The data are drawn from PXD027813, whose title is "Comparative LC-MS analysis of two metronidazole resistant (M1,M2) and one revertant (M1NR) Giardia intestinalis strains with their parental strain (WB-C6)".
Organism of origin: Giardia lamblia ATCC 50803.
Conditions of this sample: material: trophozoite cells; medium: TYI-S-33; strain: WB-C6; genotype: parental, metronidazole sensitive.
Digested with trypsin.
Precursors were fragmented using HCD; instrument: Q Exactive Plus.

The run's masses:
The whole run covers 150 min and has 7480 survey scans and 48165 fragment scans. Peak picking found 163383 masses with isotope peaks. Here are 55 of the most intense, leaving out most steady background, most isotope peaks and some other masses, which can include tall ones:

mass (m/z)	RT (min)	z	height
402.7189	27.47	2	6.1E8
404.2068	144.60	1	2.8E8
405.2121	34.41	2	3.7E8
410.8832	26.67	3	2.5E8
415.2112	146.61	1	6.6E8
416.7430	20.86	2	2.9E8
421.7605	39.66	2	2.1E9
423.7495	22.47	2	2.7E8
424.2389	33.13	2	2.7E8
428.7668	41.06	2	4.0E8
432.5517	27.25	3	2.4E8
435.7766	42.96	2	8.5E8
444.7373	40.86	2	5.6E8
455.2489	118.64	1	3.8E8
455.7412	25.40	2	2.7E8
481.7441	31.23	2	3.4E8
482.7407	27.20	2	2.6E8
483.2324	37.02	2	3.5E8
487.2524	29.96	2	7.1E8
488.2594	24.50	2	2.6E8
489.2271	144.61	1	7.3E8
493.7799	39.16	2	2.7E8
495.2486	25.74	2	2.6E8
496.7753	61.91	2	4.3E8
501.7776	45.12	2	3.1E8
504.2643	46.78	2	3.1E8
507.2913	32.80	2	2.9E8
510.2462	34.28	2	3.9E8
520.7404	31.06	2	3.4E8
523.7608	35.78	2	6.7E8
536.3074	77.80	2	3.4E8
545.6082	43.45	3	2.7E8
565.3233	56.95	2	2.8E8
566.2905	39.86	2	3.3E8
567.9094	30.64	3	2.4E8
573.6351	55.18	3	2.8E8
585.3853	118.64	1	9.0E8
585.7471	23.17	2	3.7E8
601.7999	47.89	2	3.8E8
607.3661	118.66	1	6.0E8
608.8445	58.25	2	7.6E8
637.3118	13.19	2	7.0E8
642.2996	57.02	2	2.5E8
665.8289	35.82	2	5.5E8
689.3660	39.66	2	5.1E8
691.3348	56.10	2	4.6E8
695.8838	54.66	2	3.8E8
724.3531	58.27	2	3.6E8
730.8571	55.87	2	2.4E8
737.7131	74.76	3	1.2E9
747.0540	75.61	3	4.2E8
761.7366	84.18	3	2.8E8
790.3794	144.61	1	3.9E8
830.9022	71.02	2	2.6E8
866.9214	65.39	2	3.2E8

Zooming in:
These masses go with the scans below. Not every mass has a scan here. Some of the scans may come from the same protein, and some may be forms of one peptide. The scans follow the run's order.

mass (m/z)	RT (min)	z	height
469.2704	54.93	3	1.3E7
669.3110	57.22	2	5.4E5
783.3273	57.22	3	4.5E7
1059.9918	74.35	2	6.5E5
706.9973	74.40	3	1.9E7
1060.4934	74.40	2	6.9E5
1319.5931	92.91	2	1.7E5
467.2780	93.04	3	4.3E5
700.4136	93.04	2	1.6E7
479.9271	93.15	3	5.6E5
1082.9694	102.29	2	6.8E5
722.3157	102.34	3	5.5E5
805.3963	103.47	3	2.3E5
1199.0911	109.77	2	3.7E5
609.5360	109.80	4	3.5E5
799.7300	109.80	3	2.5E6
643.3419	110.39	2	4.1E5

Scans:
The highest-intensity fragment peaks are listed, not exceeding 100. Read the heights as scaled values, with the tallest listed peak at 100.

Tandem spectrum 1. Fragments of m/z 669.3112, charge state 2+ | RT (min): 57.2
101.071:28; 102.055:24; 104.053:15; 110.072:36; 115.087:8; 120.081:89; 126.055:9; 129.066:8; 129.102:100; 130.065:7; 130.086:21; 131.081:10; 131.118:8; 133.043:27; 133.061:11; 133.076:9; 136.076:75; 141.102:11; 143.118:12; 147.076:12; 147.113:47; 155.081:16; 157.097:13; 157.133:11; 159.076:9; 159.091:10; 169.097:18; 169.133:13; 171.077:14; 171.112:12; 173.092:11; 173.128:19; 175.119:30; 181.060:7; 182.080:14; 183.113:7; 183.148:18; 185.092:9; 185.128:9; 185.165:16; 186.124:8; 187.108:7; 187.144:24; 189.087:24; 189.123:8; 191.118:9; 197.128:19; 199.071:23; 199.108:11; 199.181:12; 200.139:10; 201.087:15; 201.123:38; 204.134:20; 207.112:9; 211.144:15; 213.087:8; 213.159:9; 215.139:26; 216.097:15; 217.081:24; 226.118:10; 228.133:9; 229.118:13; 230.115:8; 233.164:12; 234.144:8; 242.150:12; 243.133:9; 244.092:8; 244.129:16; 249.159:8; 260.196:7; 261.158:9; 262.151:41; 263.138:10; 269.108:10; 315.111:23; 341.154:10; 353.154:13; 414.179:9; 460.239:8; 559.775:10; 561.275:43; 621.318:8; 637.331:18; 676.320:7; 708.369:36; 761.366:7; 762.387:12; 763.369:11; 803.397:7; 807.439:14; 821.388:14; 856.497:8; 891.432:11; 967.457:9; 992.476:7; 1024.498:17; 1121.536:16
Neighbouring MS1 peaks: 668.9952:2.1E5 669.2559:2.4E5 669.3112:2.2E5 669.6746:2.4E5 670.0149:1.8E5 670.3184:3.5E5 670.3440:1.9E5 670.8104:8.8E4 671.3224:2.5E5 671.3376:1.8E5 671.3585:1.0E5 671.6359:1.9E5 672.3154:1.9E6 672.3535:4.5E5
Proposed sequence: SEPGC(cam)VAFIDSR
Confidence: 0.99
Protein: Xaa-Pro dipeptidase (GL50803_0017327, A8BK79)
Fragment ions: 102.055 is imm E; 120.081 is imm F; 133.043 is imm C(cam); 175.119 is y1; 189.087 is a2; 199.071 is b2-H2O; 217.081 is b2; 262.151 is y2; 315.111 is internal PGC(cam); 414.179 is internal PGC(cam)V; 561.275 is y10^2+; 637.331 is y5; 708.369 is y6; 807.439 is y7; 967.457 is y8; 1024.498 is y9; 1121.536 is y10

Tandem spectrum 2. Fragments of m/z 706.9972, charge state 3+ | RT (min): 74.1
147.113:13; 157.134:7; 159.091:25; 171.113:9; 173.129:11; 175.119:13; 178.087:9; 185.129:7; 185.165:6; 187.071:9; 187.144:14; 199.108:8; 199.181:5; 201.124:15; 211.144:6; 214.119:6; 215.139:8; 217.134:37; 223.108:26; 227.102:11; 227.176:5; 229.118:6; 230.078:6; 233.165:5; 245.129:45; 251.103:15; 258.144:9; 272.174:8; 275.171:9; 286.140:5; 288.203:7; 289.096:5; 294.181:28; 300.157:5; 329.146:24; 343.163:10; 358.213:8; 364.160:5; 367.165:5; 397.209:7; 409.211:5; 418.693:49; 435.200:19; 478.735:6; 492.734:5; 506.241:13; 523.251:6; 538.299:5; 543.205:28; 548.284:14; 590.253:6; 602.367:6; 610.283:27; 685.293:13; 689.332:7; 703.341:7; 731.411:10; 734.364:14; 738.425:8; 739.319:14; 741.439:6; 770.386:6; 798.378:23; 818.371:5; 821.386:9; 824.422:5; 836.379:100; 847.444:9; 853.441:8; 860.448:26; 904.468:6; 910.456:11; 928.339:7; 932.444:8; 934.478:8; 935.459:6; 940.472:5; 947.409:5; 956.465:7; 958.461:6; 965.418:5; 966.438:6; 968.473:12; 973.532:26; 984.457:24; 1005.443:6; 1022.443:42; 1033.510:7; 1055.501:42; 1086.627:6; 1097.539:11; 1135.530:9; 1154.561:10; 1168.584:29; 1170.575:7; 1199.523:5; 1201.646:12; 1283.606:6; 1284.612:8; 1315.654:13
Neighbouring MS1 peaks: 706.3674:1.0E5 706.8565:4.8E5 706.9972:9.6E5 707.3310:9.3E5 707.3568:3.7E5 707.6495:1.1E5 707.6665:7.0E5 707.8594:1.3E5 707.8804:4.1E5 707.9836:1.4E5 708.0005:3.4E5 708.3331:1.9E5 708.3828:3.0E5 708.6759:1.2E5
Proposed sequence: YSPEHALWLGEPESNDFK
Confidence: 0.99
Protein: Xaa-Pro dipeptidase (GL50803_0017327, A8BK79)
Fragment ions: 147.113 is y1; 159.091 is imm W; 223.108 is a2; 251.103 is b2; 294.181 is y2; 300.157 is internal LGE; 364.160 is internal PEH; 397.209 is internal LGEP; 409.211 is y3; 418.693 is y7^2+; 435.200 is internal PEHA; 492.734 is b8^2+; 523.251 is y4; 543.205 is internal PESND; 548.284 is internal PEHAL; 610.283 is y5; 685.293 is b6; 734.364 is internal PEHALW; 739.319 is y6; 770.386 is a7; 798.378 is b7; 818.371 is y7-H2O; 836.379 is y7; 947.409 is y8-H2O; 956.465 is a8; 965.418 is y8; 966.438 is b8-H2O; 984.457 is b8; 1022.443 is y9; 1097.539 is b9; 1135.530 is y10; 1154.561 is b10; 1283.606 is b11; 1284.612 is b11 iso1

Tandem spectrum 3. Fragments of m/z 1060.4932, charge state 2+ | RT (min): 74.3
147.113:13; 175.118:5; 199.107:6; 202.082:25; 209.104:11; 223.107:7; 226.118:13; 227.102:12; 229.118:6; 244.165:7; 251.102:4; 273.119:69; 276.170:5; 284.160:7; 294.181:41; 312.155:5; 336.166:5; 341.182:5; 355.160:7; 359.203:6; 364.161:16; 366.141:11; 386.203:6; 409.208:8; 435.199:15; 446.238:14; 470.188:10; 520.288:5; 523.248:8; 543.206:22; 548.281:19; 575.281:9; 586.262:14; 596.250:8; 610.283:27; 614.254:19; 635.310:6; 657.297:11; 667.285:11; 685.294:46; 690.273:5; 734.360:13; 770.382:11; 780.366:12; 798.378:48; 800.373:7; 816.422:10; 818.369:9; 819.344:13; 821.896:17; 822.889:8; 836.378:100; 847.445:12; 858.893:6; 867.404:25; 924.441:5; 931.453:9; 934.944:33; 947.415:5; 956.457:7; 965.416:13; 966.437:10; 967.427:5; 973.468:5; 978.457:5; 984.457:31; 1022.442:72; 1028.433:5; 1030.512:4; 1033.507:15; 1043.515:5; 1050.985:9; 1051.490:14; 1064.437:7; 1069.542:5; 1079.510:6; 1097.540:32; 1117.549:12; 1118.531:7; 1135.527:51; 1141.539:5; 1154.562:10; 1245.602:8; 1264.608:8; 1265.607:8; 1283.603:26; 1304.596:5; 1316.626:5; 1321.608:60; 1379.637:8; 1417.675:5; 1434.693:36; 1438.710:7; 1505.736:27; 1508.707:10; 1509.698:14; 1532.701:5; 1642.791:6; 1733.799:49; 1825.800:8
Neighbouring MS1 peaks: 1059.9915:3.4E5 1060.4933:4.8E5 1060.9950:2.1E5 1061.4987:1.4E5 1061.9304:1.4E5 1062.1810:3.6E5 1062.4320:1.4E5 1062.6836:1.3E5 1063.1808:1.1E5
Proposed sequence: YSPEHALWLGEPESNDFK at M+1
Confidence: 0.99
Protein: Xaa-Pro dipeptidase (GL50803_0017327, A8BK79)
Fragment ions: 147.113 is y1; 199.107 is internal PE-CO; 202.082 is internal SN; 209.104 is internal HA; 223.107 is a2; 227.102 is internal PE; 251.102 is b2; 276.170 is y2-H2O; 294.181 is y2; 364.161 is internal PEH; 409.208 is y3; 435.199 is internal PEHA; 523.248 is y4; 543.206 is internal PESND; 548.281 is internal PEHAL; 586.262 is a5; 596.250 is b5-H2O; 610.283 is y5; 614.254 is b5; 657.297 is a6; 667.285 is b6-H2O; 685.294 is b6; 690.273 is internal PESNDF; 734.360 is internal PEHALW; 770.382 is a7; 780.366 is b7-H2O; 798.378 is b7; 818.369 is y7-H2O; 819.344 is y7-NH3; 821.896 is y14^2+; 836.378 is y7; 934.944 is y16^2+; 947.415 is y8-H2O; 956.457 is a8; 965.416 is y8; 966.437 is b8-H2O; 978.457 is y17^2+; 984.457 is b8; 1022.442 is y9; 1050.985 is precursor-H2O^2+; 1051.490 is precursor-H2O^2+ iso1; 1069.542 is a9; 1097.540 is b9; 1135.527 is y10; 1154.562 is b10; 1283.603 is b11; 1321.608 is y11; 1417.675 is y12-NH3; 1434.693 is y12; 1505.736 is y13; 1509.698 is b13; 1642.791 is y14; 1825.800 is b16

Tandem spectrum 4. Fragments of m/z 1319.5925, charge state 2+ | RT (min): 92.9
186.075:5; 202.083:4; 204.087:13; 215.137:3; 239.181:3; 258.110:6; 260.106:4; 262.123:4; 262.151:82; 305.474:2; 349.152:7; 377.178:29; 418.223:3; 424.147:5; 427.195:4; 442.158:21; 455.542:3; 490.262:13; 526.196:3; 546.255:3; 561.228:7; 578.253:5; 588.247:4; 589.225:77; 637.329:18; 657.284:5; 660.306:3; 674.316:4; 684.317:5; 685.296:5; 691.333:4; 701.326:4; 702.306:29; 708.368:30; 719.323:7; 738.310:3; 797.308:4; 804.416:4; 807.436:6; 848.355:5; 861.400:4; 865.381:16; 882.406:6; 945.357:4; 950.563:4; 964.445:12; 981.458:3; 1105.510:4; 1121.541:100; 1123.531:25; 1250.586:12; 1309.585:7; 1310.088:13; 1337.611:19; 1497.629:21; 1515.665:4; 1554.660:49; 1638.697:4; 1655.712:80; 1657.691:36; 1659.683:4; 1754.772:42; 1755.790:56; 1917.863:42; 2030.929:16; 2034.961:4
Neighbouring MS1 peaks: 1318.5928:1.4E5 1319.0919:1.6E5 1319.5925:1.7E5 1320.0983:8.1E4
Proposed sequence: QESNFLYVTGC(cam)SEPGC(cam)VAFIDSR at M+2
Confidence: 0.99
Protein: Xaa-Pro dipeptidase (GL50803_0017327, A8BK79)
Fragment ions: 202.083 is internal SN; 258.110 is b2; 260.106 is internal C(cam)V; 262.151 is y2; 349.152 is internal SNF; 377.178 is y3; 442.158 is b4-NH3; 490.262 is y4; 588.247 is b5-H2O; 589.225 is b5-NH3; 637.329 is y5; 660.306 is y12-H2O^2+; 691.333 is y6-NH3; 701.326 is b6-H2O; 702.306 is b6-NH3; 708.368 is y6; 719.323 is b6; 807.436 is y7; 865.381 is b7-NH3; 882.406 is b7; 964.445 is b8-NH3; 981.458 is b8; 1121.541 is y10; 1250.586 is y11; 1309.585 is precursor-H2O^2+; 1310.088 is precursor-NH3^2+; 1337.611 is y12; 1497.629 is y13; 1515.665 is b13; 1554.660 is y14; 1638.697 is y15-NH3; 1655.712 is y15; 1754.772 is y16; 1755.790 is y16 iso1; 1917.863 is y17; 2030.929 is y18

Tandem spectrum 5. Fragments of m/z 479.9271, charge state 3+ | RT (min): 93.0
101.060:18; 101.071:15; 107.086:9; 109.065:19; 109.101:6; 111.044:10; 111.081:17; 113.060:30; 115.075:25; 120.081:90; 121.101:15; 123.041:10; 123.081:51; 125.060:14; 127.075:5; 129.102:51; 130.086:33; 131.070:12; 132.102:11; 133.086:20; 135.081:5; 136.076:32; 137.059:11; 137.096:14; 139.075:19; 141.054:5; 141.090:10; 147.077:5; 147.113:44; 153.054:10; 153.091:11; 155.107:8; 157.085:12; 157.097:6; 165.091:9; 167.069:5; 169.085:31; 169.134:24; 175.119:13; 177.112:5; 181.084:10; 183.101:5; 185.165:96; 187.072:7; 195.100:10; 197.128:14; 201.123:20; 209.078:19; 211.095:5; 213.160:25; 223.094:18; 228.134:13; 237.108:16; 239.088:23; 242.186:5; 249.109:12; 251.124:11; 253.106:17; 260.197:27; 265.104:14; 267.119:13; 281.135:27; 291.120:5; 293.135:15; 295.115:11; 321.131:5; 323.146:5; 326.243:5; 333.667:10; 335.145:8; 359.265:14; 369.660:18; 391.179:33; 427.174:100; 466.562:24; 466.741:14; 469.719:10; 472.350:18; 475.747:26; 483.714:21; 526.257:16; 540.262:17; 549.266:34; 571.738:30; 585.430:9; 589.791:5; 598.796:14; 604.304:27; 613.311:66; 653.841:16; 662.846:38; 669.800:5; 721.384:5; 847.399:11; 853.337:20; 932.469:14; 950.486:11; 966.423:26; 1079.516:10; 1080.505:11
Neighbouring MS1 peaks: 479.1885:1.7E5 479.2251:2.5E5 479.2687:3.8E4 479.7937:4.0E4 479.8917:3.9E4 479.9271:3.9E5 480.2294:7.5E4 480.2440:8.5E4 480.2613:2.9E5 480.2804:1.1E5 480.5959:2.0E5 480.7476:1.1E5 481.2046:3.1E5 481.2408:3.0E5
Proposed sequence: IVGAFPDDIIVLK with a calcium ion in place of two protons (+37.947 Da); the site is not settled
Confidence: 0.90
Protein: Xaa-Pro dipeptidase (GL50803_0017327, A8BK79)
Fragment ions: 120.081 is imm F; 129.102 is y1-H2O; 130.086 is y1-NH3; 147.113 is y1; 185.165 is a2; 213.160 is b2; 228.134 is internal VGA; 242.186 is a3; 260.197 is y2; 326.243 is internal IIV; 359.265 is y3; 466.741 is y8-H2O^2+; 472.350 is y4; 475.747 is y8^2+; 585.430 is y5; 604.304 is y11-H2O^2+; 613.311 is y11^2+; 653.841 is y12-H2O^2+; 662.846 is y12^2+; 853.337 is b8; 932.469 is y8-H2O; 950.486 is y8; 966.423 is b9; 1079.516 is b10

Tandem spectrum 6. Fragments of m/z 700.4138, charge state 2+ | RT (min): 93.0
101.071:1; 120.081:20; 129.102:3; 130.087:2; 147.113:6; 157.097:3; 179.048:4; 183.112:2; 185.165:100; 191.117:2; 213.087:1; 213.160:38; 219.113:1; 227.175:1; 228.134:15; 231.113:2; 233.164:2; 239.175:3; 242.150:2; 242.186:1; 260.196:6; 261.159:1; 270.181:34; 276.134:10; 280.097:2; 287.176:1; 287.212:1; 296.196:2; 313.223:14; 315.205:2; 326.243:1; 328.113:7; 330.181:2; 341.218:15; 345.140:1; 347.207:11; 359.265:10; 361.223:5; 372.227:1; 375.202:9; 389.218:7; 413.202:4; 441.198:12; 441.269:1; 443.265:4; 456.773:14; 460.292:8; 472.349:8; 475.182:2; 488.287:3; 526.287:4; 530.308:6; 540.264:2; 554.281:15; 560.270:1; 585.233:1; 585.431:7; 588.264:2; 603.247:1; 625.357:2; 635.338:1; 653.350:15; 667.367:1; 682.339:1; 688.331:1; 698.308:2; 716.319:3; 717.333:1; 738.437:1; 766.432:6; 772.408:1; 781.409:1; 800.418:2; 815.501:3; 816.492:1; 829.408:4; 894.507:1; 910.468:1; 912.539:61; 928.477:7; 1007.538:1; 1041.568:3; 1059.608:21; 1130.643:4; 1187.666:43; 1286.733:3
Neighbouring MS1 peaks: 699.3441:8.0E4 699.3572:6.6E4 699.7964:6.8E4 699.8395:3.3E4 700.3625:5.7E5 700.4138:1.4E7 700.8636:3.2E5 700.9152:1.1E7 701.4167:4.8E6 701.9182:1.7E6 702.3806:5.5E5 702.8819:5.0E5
Compared with scan 5, this peptide measures about 37.95 Da lighter. Shared peaks include that scan's b2, y1, y2, y3, y4 and y5. Shifted by that mass, divided by the ion's charge: that scan's b9 to 928.477, b10 to 1041.568, y8 to 912.539, y8^2+ to 456.773.
Proposed sequence: IVGAFPDDIIVLK
Confidence: 0.99
Protein: Xaa-Pro dipeptidase (GL50803_0017327, A8BK79)
Fragment ions: 120.081 is imm F; 129.102 is y1-H2O; 130.087 is y1-NH3; 147.113 is y1; 157.097 is internal VG; 185.165 is a2; 191.117 is internal AF-CO; 213.087 is internal PD; 213.160 is b2; 219.113 is internal AF; 227.175 is internal II; 228.134 is internal VGA; 242.186 is a3; 260.196 is y2; 270.181 is b3; 276.134 is internal GAF; 313.223 is a4; 326.243 is internal IIV; 328.113 is internal PDD; 341.218 is b4; 359.265 is y3; 375.202 is internal VGAF; 441.198 is internal PDDI; 441.269 is internal DIIV; 456.773 is y8^2+; 460.292 is a5; 472.349 is y4; 475.182 is internal FPDD; 488.287 is b5; 530.308 is y9^2+; 554.281 is internal PDDII; 585.431 is y5; 653.350 is internal PDDIIV; 910.468 is b9-H2O; 912.539 is y8; 928.477 is b9; 1041.568 is b10; 1059.608 is y9; 1130.643 is y10; 1187.666 is y11; 1286.733 is y12

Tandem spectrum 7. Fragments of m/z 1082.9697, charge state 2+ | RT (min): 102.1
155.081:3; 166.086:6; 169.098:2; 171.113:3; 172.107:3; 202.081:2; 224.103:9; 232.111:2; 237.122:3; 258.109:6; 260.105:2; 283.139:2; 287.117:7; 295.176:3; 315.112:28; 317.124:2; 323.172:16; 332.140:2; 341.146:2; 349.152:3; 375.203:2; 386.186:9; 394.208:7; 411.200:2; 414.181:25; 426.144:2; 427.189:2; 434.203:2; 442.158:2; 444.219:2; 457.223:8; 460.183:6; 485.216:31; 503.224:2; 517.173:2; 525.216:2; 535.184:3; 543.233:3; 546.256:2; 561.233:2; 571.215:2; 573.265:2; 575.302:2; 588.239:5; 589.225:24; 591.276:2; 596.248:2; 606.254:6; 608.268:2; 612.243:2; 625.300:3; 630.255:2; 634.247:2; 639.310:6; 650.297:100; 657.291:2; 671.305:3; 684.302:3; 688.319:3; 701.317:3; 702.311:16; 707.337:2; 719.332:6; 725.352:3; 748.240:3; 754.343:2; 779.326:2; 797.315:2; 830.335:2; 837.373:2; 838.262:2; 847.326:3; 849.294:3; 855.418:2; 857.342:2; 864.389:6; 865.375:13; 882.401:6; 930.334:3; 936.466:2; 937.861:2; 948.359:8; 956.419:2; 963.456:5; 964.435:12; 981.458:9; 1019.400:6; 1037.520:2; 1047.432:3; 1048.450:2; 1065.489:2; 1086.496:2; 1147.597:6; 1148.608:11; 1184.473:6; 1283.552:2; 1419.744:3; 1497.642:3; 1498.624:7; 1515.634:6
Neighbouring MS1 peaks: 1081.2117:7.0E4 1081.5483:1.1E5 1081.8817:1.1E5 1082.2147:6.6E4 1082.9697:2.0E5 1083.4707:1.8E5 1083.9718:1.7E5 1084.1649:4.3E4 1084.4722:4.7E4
Proposed sequence: QESNFLYVTGC(cam)SEPGC(cam)VAF
Confidence: 0.99
Protein: Xaa-Pro dipeptidase (GL50803_0017327, A8BK79)
Fragment ions: 155.081 is internal PG; 166.086 is y1; 171.113 is internal VA; 202.081 is internal SN; 232.111 is internal C(cam)V-CO; 237.122 is y2; 258.109 is b2; 260.105 is internal C(cam)V; 315.112 is internal PGC(cam); 349.152 is internal SNF; 375.203 is internal NFL; 414.181 is internal PGC(cam)V; 442.158 is b4-NH3; 485.216 is internal PGC(cam)VA; 588.239 is b5-H2O; 589.225 is b5-NH3; 606.254 is b5; 650.297 is y6; 701.317 is b6-H2O; 702.311 is b6-NH3; 719.332 is b6; 779.326 is y7; 864.389 is b7-H2O; 865.375 is b7-NH3; 882.401 is b7; 963.456 is b8-H2O; 964.435 is b8-NH3; 981.458 is b8; 1065.489 is b9-NH3; 1184.473 is y11; 1283.552 is y12; 1497.642 is b13-H2O; 1498.624 is b13-NH3; 1515.634 is b13

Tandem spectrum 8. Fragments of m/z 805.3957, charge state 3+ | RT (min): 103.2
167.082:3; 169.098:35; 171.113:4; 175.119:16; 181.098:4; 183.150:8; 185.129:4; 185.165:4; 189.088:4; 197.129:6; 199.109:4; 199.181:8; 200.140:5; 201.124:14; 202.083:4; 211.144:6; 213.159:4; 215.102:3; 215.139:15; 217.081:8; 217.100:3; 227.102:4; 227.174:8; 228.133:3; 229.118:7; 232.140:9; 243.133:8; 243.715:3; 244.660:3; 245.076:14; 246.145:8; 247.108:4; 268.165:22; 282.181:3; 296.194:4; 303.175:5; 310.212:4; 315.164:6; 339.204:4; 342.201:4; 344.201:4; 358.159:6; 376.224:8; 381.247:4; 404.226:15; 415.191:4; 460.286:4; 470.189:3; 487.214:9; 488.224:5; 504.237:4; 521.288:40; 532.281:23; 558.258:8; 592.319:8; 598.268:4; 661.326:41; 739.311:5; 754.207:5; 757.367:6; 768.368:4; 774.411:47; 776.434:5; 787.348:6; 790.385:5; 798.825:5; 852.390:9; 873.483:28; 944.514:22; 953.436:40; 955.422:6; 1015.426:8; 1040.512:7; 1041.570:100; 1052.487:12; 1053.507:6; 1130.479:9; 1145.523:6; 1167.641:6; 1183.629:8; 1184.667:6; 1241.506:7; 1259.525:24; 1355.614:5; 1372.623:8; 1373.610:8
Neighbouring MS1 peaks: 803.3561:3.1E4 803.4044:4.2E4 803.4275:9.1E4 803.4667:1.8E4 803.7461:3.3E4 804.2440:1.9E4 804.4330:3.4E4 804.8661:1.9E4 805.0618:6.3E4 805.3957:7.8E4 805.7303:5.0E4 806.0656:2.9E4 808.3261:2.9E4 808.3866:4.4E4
Proposed sequence: YGASNVM(ox)YIDELPAVLEQTAGR at M+1
Confidence: 0.99
Protein: Xaa-Pro dipeptidase (GL50803_0017327, A8BK79)
Fragment ions: 169.098 is internal PA; 171.113 is internal AV; 175.119 is y1; 183.150 is internal LP-CO; 185.165 is internal VL-CO; 201.124 is internal ID-CO; 202.083 is internal SN; 211.144 is internal LP; 213.159 is internal VL; 215.139 is internal EL-CO; 217.081 is internal DE-CO; 229.118 is internal ID; 232.140 is y2; 243.133 is internal EL; 245.076 is internal DE; 268.165 is internal PAV; 282.181 is internal LPA; 303.175 is y3; 342.201 is internal VLE; 358.159 is internal IDE; 381.247 is internal LPAV; 404.226 is y4; 521.288 is y10^2+; 532.281 is y5; 661.326 is y6; 739.311 is b7; 774.411 is y7; 873.483 is y8; 944.514 is y9; 1041.570 is y10; 1130.479 is b10; 1241.506 is b11-H2O; 1259.525 is b11; 1372.623 is b12

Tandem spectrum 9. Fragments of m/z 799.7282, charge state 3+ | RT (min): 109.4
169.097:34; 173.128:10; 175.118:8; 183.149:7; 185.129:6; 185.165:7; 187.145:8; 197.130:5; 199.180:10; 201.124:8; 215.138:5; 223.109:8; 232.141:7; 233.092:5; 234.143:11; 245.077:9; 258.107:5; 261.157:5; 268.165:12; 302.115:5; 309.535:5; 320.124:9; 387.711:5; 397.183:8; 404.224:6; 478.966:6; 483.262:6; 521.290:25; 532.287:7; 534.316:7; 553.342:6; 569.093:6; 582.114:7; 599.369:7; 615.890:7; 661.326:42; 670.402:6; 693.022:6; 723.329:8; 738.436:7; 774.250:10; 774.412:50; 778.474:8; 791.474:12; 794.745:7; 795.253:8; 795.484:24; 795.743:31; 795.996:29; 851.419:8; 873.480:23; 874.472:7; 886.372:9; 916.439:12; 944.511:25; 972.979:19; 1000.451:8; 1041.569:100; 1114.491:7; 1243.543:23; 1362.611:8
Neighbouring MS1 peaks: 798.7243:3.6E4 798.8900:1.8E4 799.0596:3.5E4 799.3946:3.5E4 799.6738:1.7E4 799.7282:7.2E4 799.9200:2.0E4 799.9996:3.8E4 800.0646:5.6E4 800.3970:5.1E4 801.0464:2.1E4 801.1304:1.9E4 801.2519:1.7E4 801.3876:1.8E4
Proposed sequence: YGASNVMYIDELPAVLEQTAGR
Confidence: 0.99
Protein: Xaa-Pro dipeptidase (GL50803_0017327, A8BK79)
Fragment ions: 169.097 is internal PA; 175.118 is y1; 232.141 is y2; 245.077 is internal DE; 258.107 is internal EQ; 268.165 is internal PAV; 387.711 is y7^2+; 404.224 is y4; 521.290 is y10^2+; 532.287 is y5; 661.326 is y6; 774.412 is y7; 873.480 is y8; 886.372 is b8; 944.511 is y9; 1041.569 is y10; 1114.491 is b10; 1243.543 is b11

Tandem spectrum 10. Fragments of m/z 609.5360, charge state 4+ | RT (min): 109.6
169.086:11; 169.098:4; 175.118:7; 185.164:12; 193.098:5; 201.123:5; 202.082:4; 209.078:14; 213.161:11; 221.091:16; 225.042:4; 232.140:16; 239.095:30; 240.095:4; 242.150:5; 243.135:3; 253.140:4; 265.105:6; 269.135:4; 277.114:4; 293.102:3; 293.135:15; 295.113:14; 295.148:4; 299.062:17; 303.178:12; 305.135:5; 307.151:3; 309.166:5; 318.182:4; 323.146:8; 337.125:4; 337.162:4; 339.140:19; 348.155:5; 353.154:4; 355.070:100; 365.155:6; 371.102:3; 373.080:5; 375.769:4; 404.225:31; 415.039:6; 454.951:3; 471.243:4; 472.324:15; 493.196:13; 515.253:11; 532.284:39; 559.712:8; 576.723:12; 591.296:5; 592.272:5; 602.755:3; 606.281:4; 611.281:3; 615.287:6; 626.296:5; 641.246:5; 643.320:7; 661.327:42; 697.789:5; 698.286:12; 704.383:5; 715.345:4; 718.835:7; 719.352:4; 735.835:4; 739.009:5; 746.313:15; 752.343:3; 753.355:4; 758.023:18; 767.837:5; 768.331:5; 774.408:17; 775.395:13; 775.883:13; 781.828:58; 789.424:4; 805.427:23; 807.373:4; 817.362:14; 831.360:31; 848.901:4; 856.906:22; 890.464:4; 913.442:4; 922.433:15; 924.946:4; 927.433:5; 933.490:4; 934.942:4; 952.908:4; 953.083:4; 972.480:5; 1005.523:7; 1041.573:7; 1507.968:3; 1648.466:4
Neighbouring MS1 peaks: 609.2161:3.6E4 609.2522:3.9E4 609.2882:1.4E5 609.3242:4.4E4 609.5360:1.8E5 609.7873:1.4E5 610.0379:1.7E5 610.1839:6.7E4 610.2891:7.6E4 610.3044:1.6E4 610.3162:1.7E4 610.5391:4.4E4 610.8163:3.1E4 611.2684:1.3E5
Relative to scan 9, this peptide measures about 37.95 Da heavier. The peaks in common include that scan's y1, y2, y4, y5, y6, y7 and y10.
Proposed sequence: YGASNVMYIDELPAVLEQTAGR and a calcium ion in place of two protons (+37.947 Da), position not fixed by the fragments
Confidence: 0.90
Protein: Xaa-Pro dipeptidase (GL50803_0017327, A8BK79)
Fragment ions: 175.118 is y1; 193.098 is a2; 221.091 is b2; 232.140 is y2; 303.178 is y3; 404.225 is y4; 493.196 is b5; 515.253 is y5-NH3; 532.284 is y5; 592.272 is b6; 643.320 is y6-H2O; 661.327 is y6; 718.835 is y13^2+; 774.408 is y7; 856.906 is y15^2+; 913.442 is y16-H2O^2+; 922.433 is y16^2+; 1041.573 is y10

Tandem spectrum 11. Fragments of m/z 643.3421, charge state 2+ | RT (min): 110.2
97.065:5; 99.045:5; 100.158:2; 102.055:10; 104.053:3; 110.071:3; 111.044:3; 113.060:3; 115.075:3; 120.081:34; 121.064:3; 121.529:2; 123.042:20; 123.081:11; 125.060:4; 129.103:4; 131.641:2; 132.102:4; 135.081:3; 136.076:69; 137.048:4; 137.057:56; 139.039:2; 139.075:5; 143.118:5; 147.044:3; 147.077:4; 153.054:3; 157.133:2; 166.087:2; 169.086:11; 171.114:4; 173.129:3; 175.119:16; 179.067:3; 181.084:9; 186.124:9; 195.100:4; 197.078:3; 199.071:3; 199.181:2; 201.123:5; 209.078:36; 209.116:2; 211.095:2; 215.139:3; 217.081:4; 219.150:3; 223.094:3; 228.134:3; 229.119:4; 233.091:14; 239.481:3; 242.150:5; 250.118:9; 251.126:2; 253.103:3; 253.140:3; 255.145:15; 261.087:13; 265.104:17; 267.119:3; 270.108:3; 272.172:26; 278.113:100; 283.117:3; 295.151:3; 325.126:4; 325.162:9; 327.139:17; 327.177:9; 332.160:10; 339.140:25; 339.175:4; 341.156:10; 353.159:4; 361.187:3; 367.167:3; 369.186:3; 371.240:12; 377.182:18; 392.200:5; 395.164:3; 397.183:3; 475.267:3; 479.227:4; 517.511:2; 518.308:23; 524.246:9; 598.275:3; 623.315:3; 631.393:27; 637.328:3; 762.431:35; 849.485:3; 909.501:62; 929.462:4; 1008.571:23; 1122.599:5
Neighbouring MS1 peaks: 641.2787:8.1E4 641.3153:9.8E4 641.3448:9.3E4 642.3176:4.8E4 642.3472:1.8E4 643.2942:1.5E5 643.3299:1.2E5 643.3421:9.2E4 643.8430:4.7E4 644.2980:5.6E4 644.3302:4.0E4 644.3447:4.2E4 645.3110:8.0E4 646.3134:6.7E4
Proposed sequence: YNVFMLFVPR
Confidence: 0.99
Protein: Xaa-Pro dipeptidase (GL50803_0017327, A8BK79)
Fragment ions: 104.053 is imm M; 120.081 is imm F; 136.076 is imm Y; 175.119 is y1; 250.118 is a2; 255.145 is y2-NH3; 261.087 is b2-NH3; 272.172 is y2; 278.113 is b2; 361.187 is internal NVF; 371.240 is y3; 377.182 is b3; 392.200 is internal FML; 518.308 is y4; 524.246 is b4; 631.393 is y5; 762.431 is y6; 909.501 is y7; 1008.571 is y8

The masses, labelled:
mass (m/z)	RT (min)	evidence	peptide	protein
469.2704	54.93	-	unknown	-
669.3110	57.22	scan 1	SEPGC(cam)VAFIDSR	Xaa-Pro dipeptidase (A8BK79)
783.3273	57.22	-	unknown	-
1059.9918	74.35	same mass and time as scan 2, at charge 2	YSPEHALWLGEPESNDFK	Xaa-Pro dipeptidase (A8BK79)
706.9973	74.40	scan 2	YSPEHALWLGEPESNDFK	Xaa-Pro dipeptidase (A8BK79)
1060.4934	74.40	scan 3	YSPEHALWLGEPESNDFK at M+1	Xaa-Pro dipeptidase (A8BK79)
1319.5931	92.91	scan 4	QESNFLYVTGC(cam)SEPGC(cam)VAFIDSR at M+2	Xaa-Pro dipeptidase (A8BK79)
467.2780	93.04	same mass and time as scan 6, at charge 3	IVGAFPDDIIVLK	Xaa-Pro dipeptidase (A8BK79)
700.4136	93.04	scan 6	IVGAFPDDIIVLK	Xaa-Pro dipeptidase (A8BK79)
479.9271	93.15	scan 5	IVGAFPDDIIVLK with a calcium ion in place of two protons (+37.947 Da) (unlocalised)	Xaa-Pro dipeptidase (A8BK79)
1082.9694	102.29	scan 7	QESNFLYVTGC(cam)SEPGC(cam)VAF	Xaa-Pro dipeptidase (A8BK79)
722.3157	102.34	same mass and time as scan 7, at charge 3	QESNFLYVTGC(cam)SEPGC(cam)VAF	Xaa-Pro dipeptidase (A8BK79)
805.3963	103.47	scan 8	YGASNVM(ox)YIDELPAVLEQTAGR at M+1	Xaa-Pro dipeptidase (A8BK79)
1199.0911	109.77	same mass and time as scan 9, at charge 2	YGASNVMYIDELPAVLEQTAGR	Xaa-Pro dipeptidase (A8BK79)
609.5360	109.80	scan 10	YGASNVMYIDELPAVLEQTAGR with a calcium ion in place of two protons (+37.947 Da) (unlocalised)	Xaa-Pro dipeptidase (A8BK79)
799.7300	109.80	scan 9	YGASNVMYIDELPAVLEQTAGR	Xaa-Pro dipeptidase (A8BK79)
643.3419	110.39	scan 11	YNVFMLFVPR	Xaa-Pro dipeptidase (A8BK79)

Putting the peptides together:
- Scans 1, 2, 3, 4, 5, 6, 7, 8, 9, 10 and 11: 7 peptides of Xaa-Pro dipeptidase (GL50803_0017327, A8BK79). These scans cover residues 10-22, 40-90 and 94-115 of its 444 residues.